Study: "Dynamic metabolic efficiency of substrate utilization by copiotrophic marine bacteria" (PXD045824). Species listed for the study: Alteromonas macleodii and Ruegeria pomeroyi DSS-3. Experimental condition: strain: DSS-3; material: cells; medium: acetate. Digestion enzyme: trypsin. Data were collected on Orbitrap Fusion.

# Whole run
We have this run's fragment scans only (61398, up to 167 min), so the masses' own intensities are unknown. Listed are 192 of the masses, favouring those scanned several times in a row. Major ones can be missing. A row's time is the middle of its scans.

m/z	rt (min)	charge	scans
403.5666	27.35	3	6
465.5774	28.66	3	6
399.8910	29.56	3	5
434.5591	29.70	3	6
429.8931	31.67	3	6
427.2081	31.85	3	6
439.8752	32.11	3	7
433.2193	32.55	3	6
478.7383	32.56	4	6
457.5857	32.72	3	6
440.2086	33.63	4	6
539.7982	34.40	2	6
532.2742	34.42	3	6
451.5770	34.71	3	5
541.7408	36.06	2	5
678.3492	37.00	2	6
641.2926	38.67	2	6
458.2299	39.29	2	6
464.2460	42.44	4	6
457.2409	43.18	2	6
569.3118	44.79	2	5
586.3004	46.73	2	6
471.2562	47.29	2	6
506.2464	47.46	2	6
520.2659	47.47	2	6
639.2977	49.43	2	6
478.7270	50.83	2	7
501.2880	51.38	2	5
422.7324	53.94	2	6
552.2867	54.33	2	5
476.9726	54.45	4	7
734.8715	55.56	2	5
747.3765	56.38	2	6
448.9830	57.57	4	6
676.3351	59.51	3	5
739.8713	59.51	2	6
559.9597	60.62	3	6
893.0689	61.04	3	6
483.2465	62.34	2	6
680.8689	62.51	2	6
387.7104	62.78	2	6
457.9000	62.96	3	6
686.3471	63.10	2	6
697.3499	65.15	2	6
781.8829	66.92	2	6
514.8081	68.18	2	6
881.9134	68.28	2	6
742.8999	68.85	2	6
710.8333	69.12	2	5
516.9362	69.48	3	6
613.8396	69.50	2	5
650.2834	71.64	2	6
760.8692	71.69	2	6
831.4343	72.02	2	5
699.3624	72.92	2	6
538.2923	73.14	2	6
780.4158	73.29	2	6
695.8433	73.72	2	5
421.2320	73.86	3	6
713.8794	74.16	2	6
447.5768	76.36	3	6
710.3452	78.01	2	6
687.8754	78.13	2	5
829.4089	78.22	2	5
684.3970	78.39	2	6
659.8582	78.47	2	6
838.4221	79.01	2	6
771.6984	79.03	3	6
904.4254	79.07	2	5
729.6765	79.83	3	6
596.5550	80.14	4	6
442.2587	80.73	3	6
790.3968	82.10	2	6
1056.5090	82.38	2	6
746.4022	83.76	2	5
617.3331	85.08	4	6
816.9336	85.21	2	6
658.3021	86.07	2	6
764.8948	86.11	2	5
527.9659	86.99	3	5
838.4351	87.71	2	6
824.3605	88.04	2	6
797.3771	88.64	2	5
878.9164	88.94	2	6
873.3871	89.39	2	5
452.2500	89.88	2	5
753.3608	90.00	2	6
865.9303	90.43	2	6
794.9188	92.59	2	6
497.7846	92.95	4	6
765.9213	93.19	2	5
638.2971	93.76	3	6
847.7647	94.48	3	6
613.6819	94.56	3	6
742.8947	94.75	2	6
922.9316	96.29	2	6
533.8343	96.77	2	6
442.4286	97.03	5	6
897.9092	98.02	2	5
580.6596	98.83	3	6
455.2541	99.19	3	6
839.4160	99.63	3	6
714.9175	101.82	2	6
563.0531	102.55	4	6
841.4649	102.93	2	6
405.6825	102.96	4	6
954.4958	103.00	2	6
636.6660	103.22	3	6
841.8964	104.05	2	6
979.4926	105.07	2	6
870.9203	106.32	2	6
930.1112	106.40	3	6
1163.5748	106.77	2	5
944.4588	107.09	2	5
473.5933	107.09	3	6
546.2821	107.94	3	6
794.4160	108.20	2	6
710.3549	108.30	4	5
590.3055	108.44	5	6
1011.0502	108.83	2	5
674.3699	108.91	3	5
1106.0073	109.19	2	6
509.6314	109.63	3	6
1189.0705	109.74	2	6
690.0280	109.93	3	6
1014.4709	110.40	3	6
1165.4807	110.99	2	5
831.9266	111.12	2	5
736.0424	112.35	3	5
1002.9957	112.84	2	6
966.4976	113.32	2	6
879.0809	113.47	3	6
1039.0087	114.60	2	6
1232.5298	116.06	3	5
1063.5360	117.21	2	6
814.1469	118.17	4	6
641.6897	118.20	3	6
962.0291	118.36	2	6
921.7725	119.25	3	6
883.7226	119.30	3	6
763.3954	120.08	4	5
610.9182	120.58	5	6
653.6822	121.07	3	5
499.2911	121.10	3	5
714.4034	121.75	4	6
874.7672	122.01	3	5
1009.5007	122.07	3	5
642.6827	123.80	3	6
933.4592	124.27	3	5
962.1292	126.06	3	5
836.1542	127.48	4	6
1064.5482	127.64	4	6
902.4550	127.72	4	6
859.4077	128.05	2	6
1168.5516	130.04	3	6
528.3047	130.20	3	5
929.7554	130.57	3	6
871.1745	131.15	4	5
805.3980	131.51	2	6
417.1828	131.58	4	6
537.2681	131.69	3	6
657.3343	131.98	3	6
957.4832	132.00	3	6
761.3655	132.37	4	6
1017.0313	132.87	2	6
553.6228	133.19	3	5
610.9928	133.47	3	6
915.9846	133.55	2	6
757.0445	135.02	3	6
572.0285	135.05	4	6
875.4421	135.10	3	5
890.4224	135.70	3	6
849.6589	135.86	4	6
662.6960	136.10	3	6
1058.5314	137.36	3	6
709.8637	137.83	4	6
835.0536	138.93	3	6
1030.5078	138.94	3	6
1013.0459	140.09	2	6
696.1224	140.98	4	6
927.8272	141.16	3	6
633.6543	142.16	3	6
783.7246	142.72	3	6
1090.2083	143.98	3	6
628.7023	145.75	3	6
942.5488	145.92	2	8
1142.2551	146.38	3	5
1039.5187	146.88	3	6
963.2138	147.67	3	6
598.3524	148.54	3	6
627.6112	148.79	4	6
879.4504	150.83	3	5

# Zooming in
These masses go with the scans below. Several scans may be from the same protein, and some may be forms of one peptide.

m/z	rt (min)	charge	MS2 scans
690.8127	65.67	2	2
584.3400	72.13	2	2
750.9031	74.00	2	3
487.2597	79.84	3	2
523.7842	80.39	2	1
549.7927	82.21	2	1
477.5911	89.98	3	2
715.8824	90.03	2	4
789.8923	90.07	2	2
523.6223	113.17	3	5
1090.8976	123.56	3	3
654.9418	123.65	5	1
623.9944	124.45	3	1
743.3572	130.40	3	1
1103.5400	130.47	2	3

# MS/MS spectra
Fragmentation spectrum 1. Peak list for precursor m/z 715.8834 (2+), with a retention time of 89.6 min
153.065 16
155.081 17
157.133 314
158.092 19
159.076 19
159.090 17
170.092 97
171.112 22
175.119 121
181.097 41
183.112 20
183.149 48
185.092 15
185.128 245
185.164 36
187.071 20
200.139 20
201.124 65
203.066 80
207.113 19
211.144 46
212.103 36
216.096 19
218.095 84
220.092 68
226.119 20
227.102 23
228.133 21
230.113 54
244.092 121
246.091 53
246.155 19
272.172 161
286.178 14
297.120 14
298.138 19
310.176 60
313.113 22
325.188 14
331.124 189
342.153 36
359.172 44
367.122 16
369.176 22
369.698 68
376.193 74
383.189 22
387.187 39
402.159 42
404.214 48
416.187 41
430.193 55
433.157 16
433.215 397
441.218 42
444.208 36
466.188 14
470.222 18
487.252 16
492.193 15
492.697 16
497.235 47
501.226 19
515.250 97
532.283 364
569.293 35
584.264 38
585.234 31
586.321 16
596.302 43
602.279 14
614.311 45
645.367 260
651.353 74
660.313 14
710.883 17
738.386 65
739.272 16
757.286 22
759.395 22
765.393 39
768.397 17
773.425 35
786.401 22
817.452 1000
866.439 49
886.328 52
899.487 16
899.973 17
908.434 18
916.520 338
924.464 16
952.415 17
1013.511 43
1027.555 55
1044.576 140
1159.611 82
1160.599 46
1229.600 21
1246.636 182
Rank 1: ALSDQVTAIVGGSGR
Match confidence: 0.99
Ions assigned:
a2 157.133
y1-NH3 158.092
y1 175.119
int LS-H2O 183.112
b2 185.128
int QV-CO 200.139
int LS 201.124
int SD 203.066
int DQ-CO 216.096
int QV 228.133
int DQ 244.092
int TAI 286.178
int SDQ-H2O 313.113
int SDQ 331.124
b4-H2O 369.176
y4 376.193
b4 387.187
y5-NH3 416.187
int SDQV 430.193
y5 433.215
int LSDQ 444.208
a5 487.252
b5-H2O 497.235
b5 515.250
y6 532.283
a6 586.321
b6-H2O 596.302
b6 614.311
y7 645.367
b8 786.401
y9 817.452
b9 899.487
y10 916.520
y11-NH3 1027.555
y11 1044.576
y12 1159.611
y13-NH3 1229.600
y13 1246.636
Looks chimeric with: FGHNEGDEPM(ox)FTNPIMYK (3+), giving y2 310.176, b3 342.153, y3 441.218, y5 651.353, b7 757.286, y6 765.393, y7 866.439, b8 886.328, y8 1013.511

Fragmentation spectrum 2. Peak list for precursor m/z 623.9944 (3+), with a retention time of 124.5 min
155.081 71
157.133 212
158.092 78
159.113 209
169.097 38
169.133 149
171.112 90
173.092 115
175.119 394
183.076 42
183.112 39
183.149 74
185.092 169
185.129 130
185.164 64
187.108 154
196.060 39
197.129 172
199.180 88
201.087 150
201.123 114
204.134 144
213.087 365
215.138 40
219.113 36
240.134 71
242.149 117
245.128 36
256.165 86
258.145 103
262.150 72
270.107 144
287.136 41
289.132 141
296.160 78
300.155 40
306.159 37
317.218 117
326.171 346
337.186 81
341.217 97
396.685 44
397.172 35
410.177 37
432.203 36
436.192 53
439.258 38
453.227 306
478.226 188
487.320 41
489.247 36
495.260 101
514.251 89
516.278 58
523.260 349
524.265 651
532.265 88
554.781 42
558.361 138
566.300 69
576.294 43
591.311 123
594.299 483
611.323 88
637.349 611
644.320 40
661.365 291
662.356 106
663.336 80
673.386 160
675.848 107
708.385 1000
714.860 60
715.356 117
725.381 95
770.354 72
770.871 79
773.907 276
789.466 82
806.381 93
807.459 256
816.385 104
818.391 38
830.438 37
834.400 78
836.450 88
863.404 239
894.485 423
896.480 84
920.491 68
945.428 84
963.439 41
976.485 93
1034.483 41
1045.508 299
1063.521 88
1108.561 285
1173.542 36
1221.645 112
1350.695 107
Rank 1: GTGHGIAPDGLSVALAFMR
Match confidence: 0.99
Ions assigned:
int IA-CO 157.133
y1-NH3 158.092
int SV-CO 159.113
int AP 169.097
int GI 171.112
y1 175.119
int LS-H2O 183.112
int IA 185.129
int SV 187.108
int LS 201.123
int AF 219.113
int GLS-H2O 240.134
int GIA 242.149
int ALA 256.165
int GLS 258.145
int PDG 270.107
y2-NH3 289.132
y2 306.159
b5 410.177
b10^2 432.203
y3 453.227
b6 523.260
y4 524.265
b12^2 532.265
a7 566.300
b7-H2O 576.294
b7 594.299
y5 637.349
y6 708.385
b17-H2O^2 773.907
b9 806.381
y7 807.459
b10 863.404
y8 894.485
b11 976.485
b12-H2O 1045.508
b12 1063.521
Looks chimeric with: DPLPVEIGMMKPFLER (3+), giving b2 213.087, b3 326.171, y5 661.365, y6 789.466, y9 1108.561, y10 1221.645, y11 1350.695

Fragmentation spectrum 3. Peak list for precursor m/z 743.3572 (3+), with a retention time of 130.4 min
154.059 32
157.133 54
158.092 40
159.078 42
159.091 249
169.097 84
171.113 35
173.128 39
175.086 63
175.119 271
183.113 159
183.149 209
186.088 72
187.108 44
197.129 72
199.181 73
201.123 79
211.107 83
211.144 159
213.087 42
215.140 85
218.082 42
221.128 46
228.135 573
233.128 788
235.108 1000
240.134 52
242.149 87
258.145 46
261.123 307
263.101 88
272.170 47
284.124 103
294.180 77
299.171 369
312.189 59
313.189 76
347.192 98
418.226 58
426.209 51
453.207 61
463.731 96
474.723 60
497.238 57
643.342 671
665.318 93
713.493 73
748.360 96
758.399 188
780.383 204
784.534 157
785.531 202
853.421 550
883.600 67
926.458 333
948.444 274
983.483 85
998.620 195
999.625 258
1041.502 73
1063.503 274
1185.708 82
Rank 1: DFPYPLTFALDPADPQAAEK + a sodium ion in place of a proton (+21.982 Da) (site open)
Match confidence: 0.40
Also possible: none of these (0.60)
Ions assigned:
a2 235.108
y2-H2O 258.145
b2 263.101
int PAD 284.124
int PLT-H2O 294.180
int PLT 312.189
y3 347.192
y4 418.226
y9^2 463.731
y6 643.342
y14^2 748.360
y16^2 853.421
y9 926.458
y18^2 983.483

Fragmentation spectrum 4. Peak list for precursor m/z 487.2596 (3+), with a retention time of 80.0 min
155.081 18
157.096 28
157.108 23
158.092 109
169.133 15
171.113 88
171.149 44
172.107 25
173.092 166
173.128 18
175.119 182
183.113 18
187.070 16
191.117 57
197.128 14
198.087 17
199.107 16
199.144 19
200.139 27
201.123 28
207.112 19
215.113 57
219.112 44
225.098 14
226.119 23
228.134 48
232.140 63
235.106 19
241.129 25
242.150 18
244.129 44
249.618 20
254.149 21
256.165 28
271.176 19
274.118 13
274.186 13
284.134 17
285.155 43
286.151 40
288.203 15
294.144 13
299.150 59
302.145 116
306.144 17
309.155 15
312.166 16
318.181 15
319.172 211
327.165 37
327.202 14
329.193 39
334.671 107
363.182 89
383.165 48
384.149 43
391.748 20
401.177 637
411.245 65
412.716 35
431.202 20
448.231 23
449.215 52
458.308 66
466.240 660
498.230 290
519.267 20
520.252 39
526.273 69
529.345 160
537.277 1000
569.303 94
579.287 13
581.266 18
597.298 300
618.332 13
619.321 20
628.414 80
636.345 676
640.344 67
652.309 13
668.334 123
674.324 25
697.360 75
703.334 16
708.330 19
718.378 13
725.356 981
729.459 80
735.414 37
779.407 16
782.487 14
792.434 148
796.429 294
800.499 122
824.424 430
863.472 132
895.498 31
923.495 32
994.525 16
Rank 1: REDPVAGVVAFSGR
Match confidence: 0.99
Ions assigned:
int GV 157.096
y1-H2O 157.108
y1-NH3 158.092
int PV-CO 169.133
int VA 171.113
int VV-CO 171.149
y1 175.119
int AF-CO 191.117
int PV 197.128
int VV 199.144
int FS-CO 207.112
y2-NH3 215.113
int AF 219.112
int VAG 228.134
y2 232.140
int FS 235.106
b4^2 249.618
int GVV 256.165
b2 286.151
b5^2 299.150
y3-NH3 302.145
int AFS 306.144
int VAF 318.181
y3 319.172
int VAGV 327.202
b6^2 334.671
b7^2 363.182
b3-H2O 383.165
b3-NH3 384.149
b3 401.177
b8^2 412.716
y4-H2O 448.231
y4-NH3 449.215
y4 466.240
b4 498.230
y5-H2O 519.267
y5-NH3 520.252
y5 537.277
a5 569.303
b5-H2O 579.287
b5 597.298
y6-H2O 618.332
y6-NH3 619.321
y6 636.345
a6 640.344
b6 668.334
a7 697.360
b7-NH3 708.330
b7 725.356
y7 735.414
y8 792.434
a8 796.429
b8 824.424
y9 863.472
a9 895.498
b9 923.495
b10 994.525
Looks chimeric with: TAATVAGLLR (2+), giving b2 173.092, b3 244.129, y2 288.203, y4 458.308, y5 529.345, y6 628.414, y7 729.459, y8 800.499

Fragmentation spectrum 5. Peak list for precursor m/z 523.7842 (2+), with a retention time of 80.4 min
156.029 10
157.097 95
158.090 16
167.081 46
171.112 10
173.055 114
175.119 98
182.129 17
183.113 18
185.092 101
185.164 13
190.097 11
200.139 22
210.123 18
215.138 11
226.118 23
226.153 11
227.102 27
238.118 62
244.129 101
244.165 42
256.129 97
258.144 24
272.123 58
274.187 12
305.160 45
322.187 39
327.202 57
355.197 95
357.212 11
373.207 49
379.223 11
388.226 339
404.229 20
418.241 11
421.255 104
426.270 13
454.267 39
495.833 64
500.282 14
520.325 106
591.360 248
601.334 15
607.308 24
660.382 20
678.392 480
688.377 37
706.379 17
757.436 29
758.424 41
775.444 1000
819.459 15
Rank 1: DGVPSAVVFR
Match confidence: 0.99
Ions assigned:
int GV 157.097
y1-NH3 158.090
int PS-H2O 167.081
int AV 171.112
b2 173.055
y1 175.119
int PS 185.092
int PSA-H2O 238.118
a3 244.129
int PSA 256.129
int SAV 258.144
b3 272.123
y2-NH3 305.160
y2 322.187
int VPSA 355.197
int SAVV 357.212
y7-H2O^2 379.223
y7^2 388.226
y3-NH3 404.229
y3 421.255
int PSAVV 454.267
y4 520.325
y5 591.360
int PSAVVF 601.334
y6-H2O 660.382
y6 678.392
y7-H2O 757.436
y7-NH3 758.424
y7 775.444

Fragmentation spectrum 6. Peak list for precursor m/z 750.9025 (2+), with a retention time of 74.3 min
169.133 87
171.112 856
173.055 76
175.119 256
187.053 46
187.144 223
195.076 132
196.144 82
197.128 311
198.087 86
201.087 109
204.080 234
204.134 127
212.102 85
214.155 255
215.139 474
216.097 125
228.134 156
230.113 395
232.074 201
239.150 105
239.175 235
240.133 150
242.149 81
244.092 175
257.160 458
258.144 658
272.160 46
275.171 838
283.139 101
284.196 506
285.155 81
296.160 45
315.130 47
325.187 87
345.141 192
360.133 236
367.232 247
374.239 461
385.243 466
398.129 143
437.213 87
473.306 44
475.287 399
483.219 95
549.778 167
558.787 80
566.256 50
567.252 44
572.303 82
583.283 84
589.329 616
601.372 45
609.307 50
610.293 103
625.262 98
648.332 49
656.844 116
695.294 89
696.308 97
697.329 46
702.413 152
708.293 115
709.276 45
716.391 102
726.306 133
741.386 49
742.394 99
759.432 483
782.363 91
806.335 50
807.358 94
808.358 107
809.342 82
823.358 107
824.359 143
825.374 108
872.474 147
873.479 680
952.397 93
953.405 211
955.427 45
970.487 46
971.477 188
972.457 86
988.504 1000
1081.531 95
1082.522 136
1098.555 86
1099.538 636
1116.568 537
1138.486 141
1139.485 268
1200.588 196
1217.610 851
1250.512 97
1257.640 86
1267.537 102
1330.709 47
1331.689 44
Rank 1: GLLTQDNGLNTVQK
Match confidence: 0.99
Ions assigned:
b2 171.112
int LT-CO 187.144
int LT-H2O 197.128
int NT-H2O 198.087
int TQ-H2O 212.102
int LT 215.139
int NT 216.097
int LN 228.134
int TQ 230.113
int QD 244.092
y2-H2O 257.160
y2-NH3 258.144
y2 275.171
b3 284.196
int NGL 285.155
int TQD 345.141
b4-H2O 367.232
y3 374.239
b4 385.243
y4 475.287
y10-H2O^2 549.778
y10^2 558.787
y5-NH3 572.303
y5 589.329
y11^2 609.307
y12-H2O^2 656.844
y6 702.413
p-NH3^2 742.394
y7 759.432
b8-NH3 782.363
y8 873.479
y9-H2O 970.487
y9-NH3 971.477
y9 988.504
y10-H2O 1098.555
y10-NH3 1099.538
y10 1116.568
y11-NH3 1200.588
y11 1217.610

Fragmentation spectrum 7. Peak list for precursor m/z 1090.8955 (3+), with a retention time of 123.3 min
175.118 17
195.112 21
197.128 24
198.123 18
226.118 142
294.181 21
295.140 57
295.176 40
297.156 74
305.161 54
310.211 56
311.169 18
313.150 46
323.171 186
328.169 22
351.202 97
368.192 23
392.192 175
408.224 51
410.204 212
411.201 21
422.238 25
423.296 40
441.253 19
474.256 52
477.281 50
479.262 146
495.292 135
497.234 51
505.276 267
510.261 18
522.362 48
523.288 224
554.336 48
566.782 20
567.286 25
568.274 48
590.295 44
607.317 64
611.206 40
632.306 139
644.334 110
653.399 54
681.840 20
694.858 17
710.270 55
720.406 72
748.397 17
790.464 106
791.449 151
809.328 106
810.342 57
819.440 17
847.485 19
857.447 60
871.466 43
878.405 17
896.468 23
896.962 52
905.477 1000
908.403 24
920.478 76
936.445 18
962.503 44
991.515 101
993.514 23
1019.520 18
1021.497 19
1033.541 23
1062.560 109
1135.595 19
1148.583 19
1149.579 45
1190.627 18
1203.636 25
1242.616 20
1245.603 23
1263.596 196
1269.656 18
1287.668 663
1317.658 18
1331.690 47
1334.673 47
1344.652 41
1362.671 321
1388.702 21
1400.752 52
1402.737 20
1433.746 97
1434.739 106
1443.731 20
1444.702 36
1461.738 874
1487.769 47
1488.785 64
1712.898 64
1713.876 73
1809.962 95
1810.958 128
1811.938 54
Rank 1: MPVLLVHGDADDVVPPQSLPQAAEALQGAGFK
Match confidence: 0.99
Ions assigned:
int PP 195.112
int PV 197.128
int PQ-CO 198.123
int PQ 226.118
y2 294.181
int PQS-H2O 295.140
int PQA 297.156
int PVL 310.211
int PQS 313.150
int PPQ 323.171
b3 328.169
y3 351.202
int PQAA 368.192
int PPQS 410.204
y4 422.238
int PVLL 423.296
b4 441.253
y5 479.262
int PQAAE 497.234
int PVLLV 522.362
int PPQSL 523.288
b5 554.336
int PQAAEA 568.274
y6-NH3 590.295
y6 607.317
b12^2 632.306
y13^2 644.334
b6 653.399
b13^2 681.840
y7 720.406
b7 790.464
y8 791.449
b8 847.485
y18-H2O^2 896.468
y18-NH3^2 896.962
y18^2 905.477
y9 920.478
b9 962.503
y10 991.515
b10 1033.541
y11 1062.560
b11 1148.583
y12 1190.627
b12-H2O 1245.603
b12 1263.596
y13-H2O 1269.656
y13 1287.668
a13 1334.673
b13-H2O 1344.652
b13 1362.671
y14 1400.752
a14 1433.746
a14+i 1434.739
b14-H2O 1443.731
b14 1461.738
y15 1487.769
y15+i 1488.785
y17 1712.898
y18 1809.962
y18+i 1810.958

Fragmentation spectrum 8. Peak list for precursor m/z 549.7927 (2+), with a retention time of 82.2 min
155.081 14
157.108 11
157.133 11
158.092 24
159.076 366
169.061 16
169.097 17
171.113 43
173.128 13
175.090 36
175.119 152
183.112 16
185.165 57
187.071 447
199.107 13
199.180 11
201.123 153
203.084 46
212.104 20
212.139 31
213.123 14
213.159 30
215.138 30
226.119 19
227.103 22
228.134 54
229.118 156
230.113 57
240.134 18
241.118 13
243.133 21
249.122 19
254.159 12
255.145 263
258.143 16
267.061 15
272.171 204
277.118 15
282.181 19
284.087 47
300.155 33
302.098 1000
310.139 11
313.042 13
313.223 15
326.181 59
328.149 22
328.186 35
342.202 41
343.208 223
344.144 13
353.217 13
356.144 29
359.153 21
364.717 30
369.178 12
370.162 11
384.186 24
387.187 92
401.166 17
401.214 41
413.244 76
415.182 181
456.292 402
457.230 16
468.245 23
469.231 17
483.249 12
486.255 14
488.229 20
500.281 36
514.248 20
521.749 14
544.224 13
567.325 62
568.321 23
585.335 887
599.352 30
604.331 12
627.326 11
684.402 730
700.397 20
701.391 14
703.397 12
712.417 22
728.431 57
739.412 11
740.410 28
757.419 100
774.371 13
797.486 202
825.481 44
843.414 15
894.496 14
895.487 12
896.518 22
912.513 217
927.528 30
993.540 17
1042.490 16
Rank 1: DADLVELAPR
Match confidence: 0.99
Ions assigned:
y1-H2O 157.108
y1-NH3 158.092
a2 159.076
b2-H2O 169.061
int AP 169.097
y1 175.119
int LV-CO 185.165
b2 187.071
int DL-CO 201.123
int LV 213.159
int EL-CO 215.138
int DL 229.118
int EL 243.133
y2-H2O 254.159
y2-NH3 255.145
y2 272.171
int LAP 282.181
b3-H2O 284.087
int ADL 300.155
b3 302.098
y3-NH3 326.181
int DLV 328.186
int LVE 342.202
y3 343.208
a4 387.187
b4 415.182
y4 456.292
int DLVE 457.230
a5 486.255
b5 514.248
y5-H2O 567.325
y5 585.335
y6 684.402
y7 797.486
y8-H2O 894.496
y8-NH3 895.487
y8 912.513

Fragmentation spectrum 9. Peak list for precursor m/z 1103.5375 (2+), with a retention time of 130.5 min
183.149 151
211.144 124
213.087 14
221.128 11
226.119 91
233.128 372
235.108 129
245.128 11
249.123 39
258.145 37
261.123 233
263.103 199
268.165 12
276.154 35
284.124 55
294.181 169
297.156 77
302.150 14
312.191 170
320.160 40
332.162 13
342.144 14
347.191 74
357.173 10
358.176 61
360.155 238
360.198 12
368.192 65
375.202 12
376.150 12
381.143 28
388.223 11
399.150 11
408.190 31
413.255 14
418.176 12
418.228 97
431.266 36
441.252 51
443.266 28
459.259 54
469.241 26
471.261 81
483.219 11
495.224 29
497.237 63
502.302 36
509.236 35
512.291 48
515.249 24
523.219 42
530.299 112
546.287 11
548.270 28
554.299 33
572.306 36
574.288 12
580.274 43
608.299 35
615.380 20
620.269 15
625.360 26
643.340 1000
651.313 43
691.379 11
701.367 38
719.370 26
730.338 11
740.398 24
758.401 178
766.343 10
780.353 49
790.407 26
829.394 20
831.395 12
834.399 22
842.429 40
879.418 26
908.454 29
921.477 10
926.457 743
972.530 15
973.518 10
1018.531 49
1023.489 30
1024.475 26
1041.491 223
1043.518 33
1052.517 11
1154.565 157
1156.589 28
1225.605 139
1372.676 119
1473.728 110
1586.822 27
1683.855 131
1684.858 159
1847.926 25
Rank 1: DFPYPLTFALDPADPQAAEK
Match confidence: 0.99
Ions assigned:
int PL-CO 183.149
int PL 211.144
int DP 213.087
int TF-CO 221.128
int PQ 226.119
int PY-CO 233.128
a2 235.108
int FP 245.128
int TF 249.123
y2-H2O 258.145
int PY 261.123
b2 263.103
y2 276.154
int DPA 284.124
int PLT-H2O 294.181
int PQA 297.156
int TFA-H2O 302.150
int PLT 312.191
int TFA 320.160
a3 332.162
b3-H2O 342.144
y3 347.191
int PYP 358.176
b3 360.155
int PQAA 368.192
int DPAD 399.150
int FPY 408.190
y4 418.228
int PLTF 459.259
int PYPL 471.261
a4 495.224
int PQAAE 497.237
int PADPQ 509.236
b4 523.219
int PLTFA 530.299
y5 546.287
int PYPLT 572.306
int PADPQA 580.274
b5 620.269
y6 643.340
y8 829.394
b7 834.399
y16^2 842.429
y9-H2O 908.454
y9 926.457
y10 1041.491
b9 1052.517
y11 1154.565
y12 1225.605
y13 1372.676
y14 1473.728
y15 1586.822
y16 1683.855
y16+i 1684.858

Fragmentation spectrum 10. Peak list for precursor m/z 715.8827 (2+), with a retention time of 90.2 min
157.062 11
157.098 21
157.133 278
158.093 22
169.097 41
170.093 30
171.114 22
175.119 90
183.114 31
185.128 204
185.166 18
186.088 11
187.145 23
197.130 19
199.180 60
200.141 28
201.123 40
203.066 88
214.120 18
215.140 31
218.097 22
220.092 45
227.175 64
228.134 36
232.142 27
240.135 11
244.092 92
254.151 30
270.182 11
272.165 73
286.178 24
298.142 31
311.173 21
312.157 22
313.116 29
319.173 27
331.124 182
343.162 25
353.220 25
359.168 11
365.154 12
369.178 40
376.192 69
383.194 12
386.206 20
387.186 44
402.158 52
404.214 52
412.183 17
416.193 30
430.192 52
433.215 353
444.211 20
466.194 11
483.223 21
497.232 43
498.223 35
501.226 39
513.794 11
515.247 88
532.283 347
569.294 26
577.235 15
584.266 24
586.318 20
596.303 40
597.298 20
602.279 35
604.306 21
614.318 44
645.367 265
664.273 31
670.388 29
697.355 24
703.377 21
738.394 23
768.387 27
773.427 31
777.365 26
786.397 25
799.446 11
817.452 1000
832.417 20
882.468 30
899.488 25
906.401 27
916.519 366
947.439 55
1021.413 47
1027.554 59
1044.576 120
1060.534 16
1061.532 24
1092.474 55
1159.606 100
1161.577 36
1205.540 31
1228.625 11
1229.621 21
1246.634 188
Same precursor as scan 1. Shared peaks include that scan's y5, y6, y7, y9, y10, y11, y12 and y13.
Rank 1: ALSDQVTAIVGGSGR
Match confidence: 0.99
Ions assigned:
a2 157.133
y1-NH3 158.093
y1 175.119
int LS-H2O 183.114
b2 185.128
int QV-CO 200.141
int LS 201.123
int SD 203.066
int VGG 214.120
int QV 228.134
y2 232.142
int DQ 244.092
b3-H2O 254.151
int TAI 286.178
int SDQ-H2O 313.116
y3 319.173
int SDQ 331.124
int DQV 343.162
y4-NH3 359.168
b4-H2O 369.178
y4 376.192
b4 387.186
y5-NH3 416.193
int SDQV 430.192
y5 433.215
int LSDQ 444.211
b5-H2O 497.232
b5-NH3 498.223
y11-H2O^2 513.794
b5 515.247
y6 532.283
a6 586.318
b6-H2O 596.303
b6 614.318
y7 645.367
b7-H2O 697.355
b8-H2O 768.387
b8 786.397
y9-H2O 799.446
y9 817.452
b9 899.488
y10 916.519
y11-NH3 1027.554
y11 1044.576
y12 1159.606
y13-H2O 1228.625
y13-NH3 1229.621
y13 1246.634
Looks chimeric with: GVLTLDEVTEQAR (2+), giving b2 157.098, b3 270.182, y5 604.306, y6 703.377, y7 832.417, y8 947.439, y10 1161.577

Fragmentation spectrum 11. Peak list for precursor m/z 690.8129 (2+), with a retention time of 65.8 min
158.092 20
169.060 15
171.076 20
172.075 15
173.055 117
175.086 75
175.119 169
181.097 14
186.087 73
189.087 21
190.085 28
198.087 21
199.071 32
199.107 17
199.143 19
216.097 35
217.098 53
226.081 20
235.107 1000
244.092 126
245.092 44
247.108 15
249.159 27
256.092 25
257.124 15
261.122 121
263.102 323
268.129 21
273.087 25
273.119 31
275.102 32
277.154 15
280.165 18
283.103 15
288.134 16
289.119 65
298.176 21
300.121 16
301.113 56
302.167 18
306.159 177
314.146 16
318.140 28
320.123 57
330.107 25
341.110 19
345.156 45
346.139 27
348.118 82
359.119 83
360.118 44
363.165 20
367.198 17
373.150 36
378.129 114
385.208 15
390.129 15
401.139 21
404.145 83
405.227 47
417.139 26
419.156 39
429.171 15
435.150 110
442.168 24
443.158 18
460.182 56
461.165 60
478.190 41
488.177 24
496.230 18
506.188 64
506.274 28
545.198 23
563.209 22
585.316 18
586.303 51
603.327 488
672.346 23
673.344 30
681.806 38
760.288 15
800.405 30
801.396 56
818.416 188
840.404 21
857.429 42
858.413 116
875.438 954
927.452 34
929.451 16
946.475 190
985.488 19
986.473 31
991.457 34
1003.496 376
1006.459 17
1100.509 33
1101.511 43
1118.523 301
Rank 1: DFDGAGQSPTVMR
Match confidence: 0.99
Ions assigned:
y1-NH3 158.092
int DG 173.055
y1 175.119
int PT-H2O 181.097
int GQ 186.087
int QS-H2O 198.087
int PT 199.107
int QS 216.097
a2 235.107
int DGA 244.092
b2-H2O 245.092
int AGQ 257.124
b2 263.102
int GQS 273.119
int PTV-H2O 280.165
int PTV 298.176
int DGAG 301.113
y2 306.159
int GAGQ 314.146
int FDG 320.123
b3-H2O 360.118
b3 378.129
int SPTV 385.208
y3 405.227
b4-H2O 417.139
b4 435.150
a5 478.190
b5-H2O 488.177
b5 506.188
y4 506.274
b6-H2O 545.198
b6 563.209
y5-H2O 585.316
y5-NH3 586.303
y5 603.327
y6-H2O 672.346
p-H2O^2 681.806
b8-H2O 760.288
y7-H2O 800.405
y7-NH3 801.396
y7 818.416
y8-H2O 857.429
y8-NH3 858.413
y8 875.438
y9-NH3 929.451
y9 946.475
y10-H2O 985.488
y10-NH3 986.473
y10 1003.496
y11-H2O 1100.509
y11-H2O+i 1101.511
y11 1118.523

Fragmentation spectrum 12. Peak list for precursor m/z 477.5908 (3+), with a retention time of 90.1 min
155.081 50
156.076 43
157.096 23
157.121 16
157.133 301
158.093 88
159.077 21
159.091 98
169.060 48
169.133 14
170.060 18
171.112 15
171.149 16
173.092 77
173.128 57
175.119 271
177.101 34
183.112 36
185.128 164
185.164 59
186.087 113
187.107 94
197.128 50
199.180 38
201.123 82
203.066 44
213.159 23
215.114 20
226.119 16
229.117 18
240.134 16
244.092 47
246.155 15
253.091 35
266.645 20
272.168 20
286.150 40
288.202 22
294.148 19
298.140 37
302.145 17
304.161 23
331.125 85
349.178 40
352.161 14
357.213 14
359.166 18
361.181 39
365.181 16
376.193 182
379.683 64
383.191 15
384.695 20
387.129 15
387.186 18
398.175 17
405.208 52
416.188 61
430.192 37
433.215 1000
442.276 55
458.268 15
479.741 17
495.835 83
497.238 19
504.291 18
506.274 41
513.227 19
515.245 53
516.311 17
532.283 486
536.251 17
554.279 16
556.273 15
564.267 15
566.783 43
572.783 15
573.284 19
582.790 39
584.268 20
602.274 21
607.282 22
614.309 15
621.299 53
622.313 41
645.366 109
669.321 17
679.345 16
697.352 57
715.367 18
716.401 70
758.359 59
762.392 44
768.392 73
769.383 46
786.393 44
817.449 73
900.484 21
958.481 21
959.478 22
The same neutral mass as scan 10, in a different charge state and at about the same time. The peaks in common include that scan's b6, b8, y1, y4, y5, y6, y7 and y9.
Rank 1: ALSDQVTAIVGGSGR
Match confidence: 0.99
Ions assigned:
int TA-H2O 155.081
int VG 157.096
a2 157.133
y1-NH3 158.093
int TA 173.092
int LS-CO 173.128
y1 175.119
int LS-H2O 183.112
b2 185.128
int IV-CO 185.164
int LS 201.123
int SD 203.066
int IV 213.159
y2-NH3 215.114
int DQ 244.092
y6^2 266.645
y3-NH3 302.145
int SDQ 331.125
y4-NH3 359.166
y4 376.193
b4 387.186
y5-NH3 416.188
int SDQV 430.192
y5 433.215
b5-H2O 497.238
b5 515.245
y6 532.283
b6 614.309
y7 645.366
b7-H2O 697.352
b7 715.367
y8 716.401
b8-H2O 768.392
b8 786.393
y9 817.449

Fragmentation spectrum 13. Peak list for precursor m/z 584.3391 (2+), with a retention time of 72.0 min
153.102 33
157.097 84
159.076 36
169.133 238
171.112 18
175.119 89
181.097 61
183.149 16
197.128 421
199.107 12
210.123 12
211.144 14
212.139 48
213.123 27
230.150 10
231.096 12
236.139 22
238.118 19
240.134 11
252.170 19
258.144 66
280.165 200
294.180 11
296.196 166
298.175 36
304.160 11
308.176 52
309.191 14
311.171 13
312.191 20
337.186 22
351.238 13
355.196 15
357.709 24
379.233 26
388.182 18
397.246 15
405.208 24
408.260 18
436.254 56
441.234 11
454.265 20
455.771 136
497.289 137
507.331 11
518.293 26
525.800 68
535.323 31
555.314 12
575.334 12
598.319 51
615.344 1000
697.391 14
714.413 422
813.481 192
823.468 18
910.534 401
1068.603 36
Rank 1: VGTPVVPLTER
Match confidence: 0.99
Ions assigned:
b2 157.097
int GT 159.076
int PV-CO 169.133
int TP-CO 171.112
y1 175.119
int TP-H2O 181.097
int PL-CO 183.149
int PV 197.128
int TP 199.107
int PL 211.144
a3 230.150
int TE 231.096
b3-H2O 240.134
b3 258.144
int TPV-H2O 280.165
int PLT-H2O 294.180
int PVV 296.196
int TPV 298.175
y2 304.160
y5^2 308.176
int PLT 312.191
b4-H2O 337.186
b4 355.196
y6^2 357.709
y3-NH3 388.182
int TPVV 397.246
y3 405.208
b5-H2O 436.254
int PLTE 441.234
b5 454.265
y8^2 455.771
y9-H2O^2 497.289
y4 518.293
y10-H2O^2 525.800
b6-H2O 535.323
p-H2O^2 575.334
y5-NH3 598.319
y5 615.344
y6-NH3 697.391
y6 714.413
y7 813.481
y8 910.534
y10 1068.603

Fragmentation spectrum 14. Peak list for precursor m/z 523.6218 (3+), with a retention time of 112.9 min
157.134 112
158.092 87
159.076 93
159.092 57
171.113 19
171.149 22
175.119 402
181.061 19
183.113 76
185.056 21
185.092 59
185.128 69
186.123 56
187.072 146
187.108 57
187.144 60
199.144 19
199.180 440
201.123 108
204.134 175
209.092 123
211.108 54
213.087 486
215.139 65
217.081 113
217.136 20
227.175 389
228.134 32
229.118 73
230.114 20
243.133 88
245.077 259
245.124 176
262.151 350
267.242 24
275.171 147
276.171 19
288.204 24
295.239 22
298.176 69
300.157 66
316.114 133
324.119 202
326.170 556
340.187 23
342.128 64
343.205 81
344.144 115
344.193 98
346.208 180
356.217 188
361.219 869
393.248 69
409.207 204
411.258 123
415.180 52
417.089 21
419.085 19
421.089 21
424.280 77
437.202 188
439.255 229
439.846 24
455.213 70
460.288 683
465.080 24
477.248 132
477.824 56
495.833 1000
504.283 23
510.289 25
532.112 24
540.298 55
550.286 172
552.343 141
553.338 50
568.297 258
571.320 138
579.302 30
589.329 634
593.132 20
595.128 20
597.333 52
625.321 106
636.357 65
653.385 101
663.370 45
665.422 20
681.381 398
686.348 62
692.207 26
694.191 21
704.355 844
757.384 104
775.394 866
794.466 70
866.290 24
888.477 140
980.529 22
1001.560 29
Rank 1: LLEPDLLADEVVSR
Match confidence: 0.99
Ions assigned:
int LA-CO 157.134
y1-NH3 158.092
int AD-CO 159.076
int VV-CO 171.149
y1 175.119
int PD-CO 185.092
int LA 185.128
int AD 187.072
int VS 187.108
int VV 199.144
a2 199.180
int DL-CO 201.123
int PD 213.087
int LE-CO 215.139
int DE-CO 217.081
b2 227.175
int DL 229.118
int LE 243.133
int DE 245.077
y2-NH3 245.124
y2 262.151
int LAD 300.157
int ADE 316.114
int EPD-H2O 324.119
int PDL 326.170
int LEP 340.187
int EPD 342.128
y3-H2O 343.205
int DEV 344.144
y3-NH3 344.193
b3 356.217
y3 361.219
int ADEV 415.180
int PDLL 439.255
int LEPD 455.213
y4 460.288
int PDLLA 510.289
a5 540.298
b5-H2O 550.286
b5 568.297
y5-H2O 571.320
y5 589.329
int PDLLAD 625.321
a6 653.385
b6-H2O 663.370
b6 681.381
y6-H2O 686.348
y6 704.355
y7-H2O 757.384
y7 775.394
b7 794.466
y8 888.477
b9 980.529
y9 1001.560

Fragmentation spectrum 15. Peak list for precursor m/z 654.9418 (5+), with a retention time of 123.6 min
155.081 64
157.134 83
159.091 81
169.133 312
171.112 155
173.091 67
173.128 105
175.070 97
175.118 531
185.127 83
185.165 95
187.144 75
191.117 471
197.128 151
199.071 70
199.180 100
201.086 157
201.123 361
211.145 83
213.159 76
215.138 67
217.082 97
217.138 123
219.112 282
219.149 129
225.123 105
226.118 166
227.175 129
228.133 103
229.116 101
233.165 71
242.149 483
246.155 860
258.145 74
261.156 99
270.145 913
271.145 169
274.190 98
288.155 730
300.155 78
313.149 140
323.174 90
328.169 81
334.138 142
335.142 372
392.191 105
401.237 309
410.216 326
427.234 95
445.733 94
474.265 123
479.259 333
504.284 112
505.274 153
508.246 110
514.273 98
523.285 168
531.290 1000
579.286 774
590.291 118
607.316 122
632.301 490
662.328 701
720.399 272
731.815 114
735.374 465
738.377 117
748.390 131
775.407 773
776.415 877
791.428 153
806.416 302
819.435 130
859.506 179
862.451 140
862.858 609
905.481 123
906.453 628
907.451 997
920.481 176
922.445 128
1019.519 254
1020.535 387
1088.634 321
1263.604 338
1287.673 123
The same neutral mass as scan 7, at another charge and at about the same time. Shared peaks include scan 7's b12, b12^2, y5, y6, y7, y9, y13 and y18^2.
Rank 1: MPVLLVHGDADDVVPPQSLPQAAEALQGAGFK
Match confidence: 0.90
Ions assigned:
b3 328.169
y5 479.259
y6-NH3 590.291
y6 607.316
b12^2 632.301
y7 720.399
y8 791.428
b16-H2O^2 819.435
y18^2 905.481
y27^3 906.453
y9 920.481
b12 1263.604
y13 1287.673

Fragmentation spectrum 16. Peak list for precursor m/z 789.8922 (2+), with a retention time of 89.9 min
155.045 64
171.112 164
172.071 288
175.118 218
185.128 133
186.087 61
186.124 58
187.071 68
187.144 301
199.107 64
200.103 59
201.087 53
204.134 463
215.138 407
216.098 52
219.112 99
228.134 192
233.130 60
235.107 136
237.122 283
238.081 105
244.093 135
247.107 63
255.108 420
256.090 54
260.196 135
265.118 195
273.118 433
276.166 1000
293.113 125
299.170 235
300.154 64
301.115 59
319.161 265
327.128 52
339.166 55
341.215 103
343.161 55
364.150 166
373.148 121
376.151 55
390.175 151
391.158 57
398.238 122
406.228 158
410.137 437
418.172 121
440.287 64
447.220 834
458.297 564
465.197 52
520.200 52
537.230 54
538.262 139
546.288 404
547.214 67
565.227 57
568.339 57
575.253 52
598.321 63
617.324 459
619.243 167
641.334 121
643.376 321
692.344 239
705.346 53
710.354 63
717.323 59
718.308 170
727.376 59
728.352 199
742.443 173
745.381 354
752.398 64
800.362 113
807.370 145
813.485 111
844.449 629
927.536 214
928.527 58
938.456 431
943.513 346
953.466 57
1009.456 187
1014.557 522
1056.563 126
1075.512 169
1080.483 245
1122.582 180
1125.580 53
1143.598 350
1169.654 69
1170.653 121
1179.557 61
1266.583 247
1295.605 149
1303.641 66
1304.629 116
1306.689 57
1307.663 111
Rank 1: GNTYEAVVQAVGADGK
Match confidence: 0.99
Ions assigned:
b2-NH3 155.045
b2 172.071
y2-H2O 186.124
y2 204.134
int AVG 228.134
int GAD 244.093
b3-H2O 255.108
b3-NH3 256.090
b3 273.118
int VQA 299.170
int EAV 300.154
int GADG 301.115
y3 319.161
int VGAD 343.161
int YEA 364.150
int AVVQ 398.238
b4-H2O 418.172
y5 447.220
int TYEA 465.197
a5 537.230
y6 546.288
b5-H2O 547.214
b5 565.227
y7 617.324
b7-H2O 717.323
b7-NH3 718.308
y8-H2O 727.376
y8-NH3 728.352
y8 745.381
y9 844.449
y10 943.513
y11 1014.557
y12-H2O 1125.580
y12 1143.598

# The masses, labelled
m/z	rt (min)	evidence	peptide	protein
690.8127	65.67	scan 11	DFDGAGQSPTVMR	YibQ protein (Q5LRI0)
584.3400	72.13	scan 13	VGTPVVPLTER	YibQ protein (Q5LRI0)
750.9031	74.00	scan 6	GLLTQDNGLNTVQK	YibQ protein (Q5LRI0)
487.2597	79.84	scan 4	REDPVAGVVAFSGR	Phospholipase/carboxylesterase family protein (Q5LRK1)
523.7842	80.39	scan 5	DGVPSAVVFR	YibQ protein (Q5LRI0)
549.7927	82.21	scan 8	DADLVELAPR	YibQ protein (Q5LRI0)
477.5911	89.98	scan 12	ALSDQVTAIVGGSGR	YibQ protein (Q5LRI0)
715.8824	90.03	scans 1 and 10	ALSDQVTAIVGGSGR	YibQ protein (Q5LRI0)
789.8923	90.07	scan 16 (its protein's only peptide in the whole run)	GNTYEAVVQAVGADGK	Uncharacterized protein (V5UYE9) (rests on one peptide)
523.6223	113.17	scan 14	LLEPDLLADEVVSR	Phospholipase/carboxylesterase family protein (Q5LRK1)
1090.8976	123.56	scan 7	MPVLLVHGDADDVVPPQSLPQAAEALQGAGFK	Phospholipase/carboxylesterase family protein (Q5LRK1)
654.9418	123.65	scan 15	MPVLLVHGDADDVVPPQSLPQAAEALQGAGFK	Phospholipase/carboxylesterase family protein (Q5LRK1)
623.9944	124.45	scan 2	GTGHGIAPDGLSVALAFMR	Phospholipase/carboxylesterase family protein (Q5LRK1)
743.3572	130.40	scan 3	DFPYPLTFALDPADPQAAEK and a sodium ion in place of a proton (+21.982 Da), position not fixed by the fragments (only a guess)	YibQ protein (Q5LRI0), if the peptide is right
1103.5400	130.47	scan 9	DFPYPLTFALDPADPQAAEK	YibQ protein (Q5LRI0)

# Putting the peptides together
- Scans 1, 5, 6, 8, 9, 10, 11, 12 and 13: 7 peptides of YibQ protein (SPO2148, Q5LRI0). These scans cover residues 59-68, 235-245, 295-314, 370-398 and 403-425 of its 481 residues. Scan 3 may belong here too.
- Scans 2, 4, 7, 14 and 15: 4 peptides of Phospholipase/carboxylesterase family protein (SPO2126, Q5LRK1). These scans cover residues 130-189 and 198-216 of its 221 residues.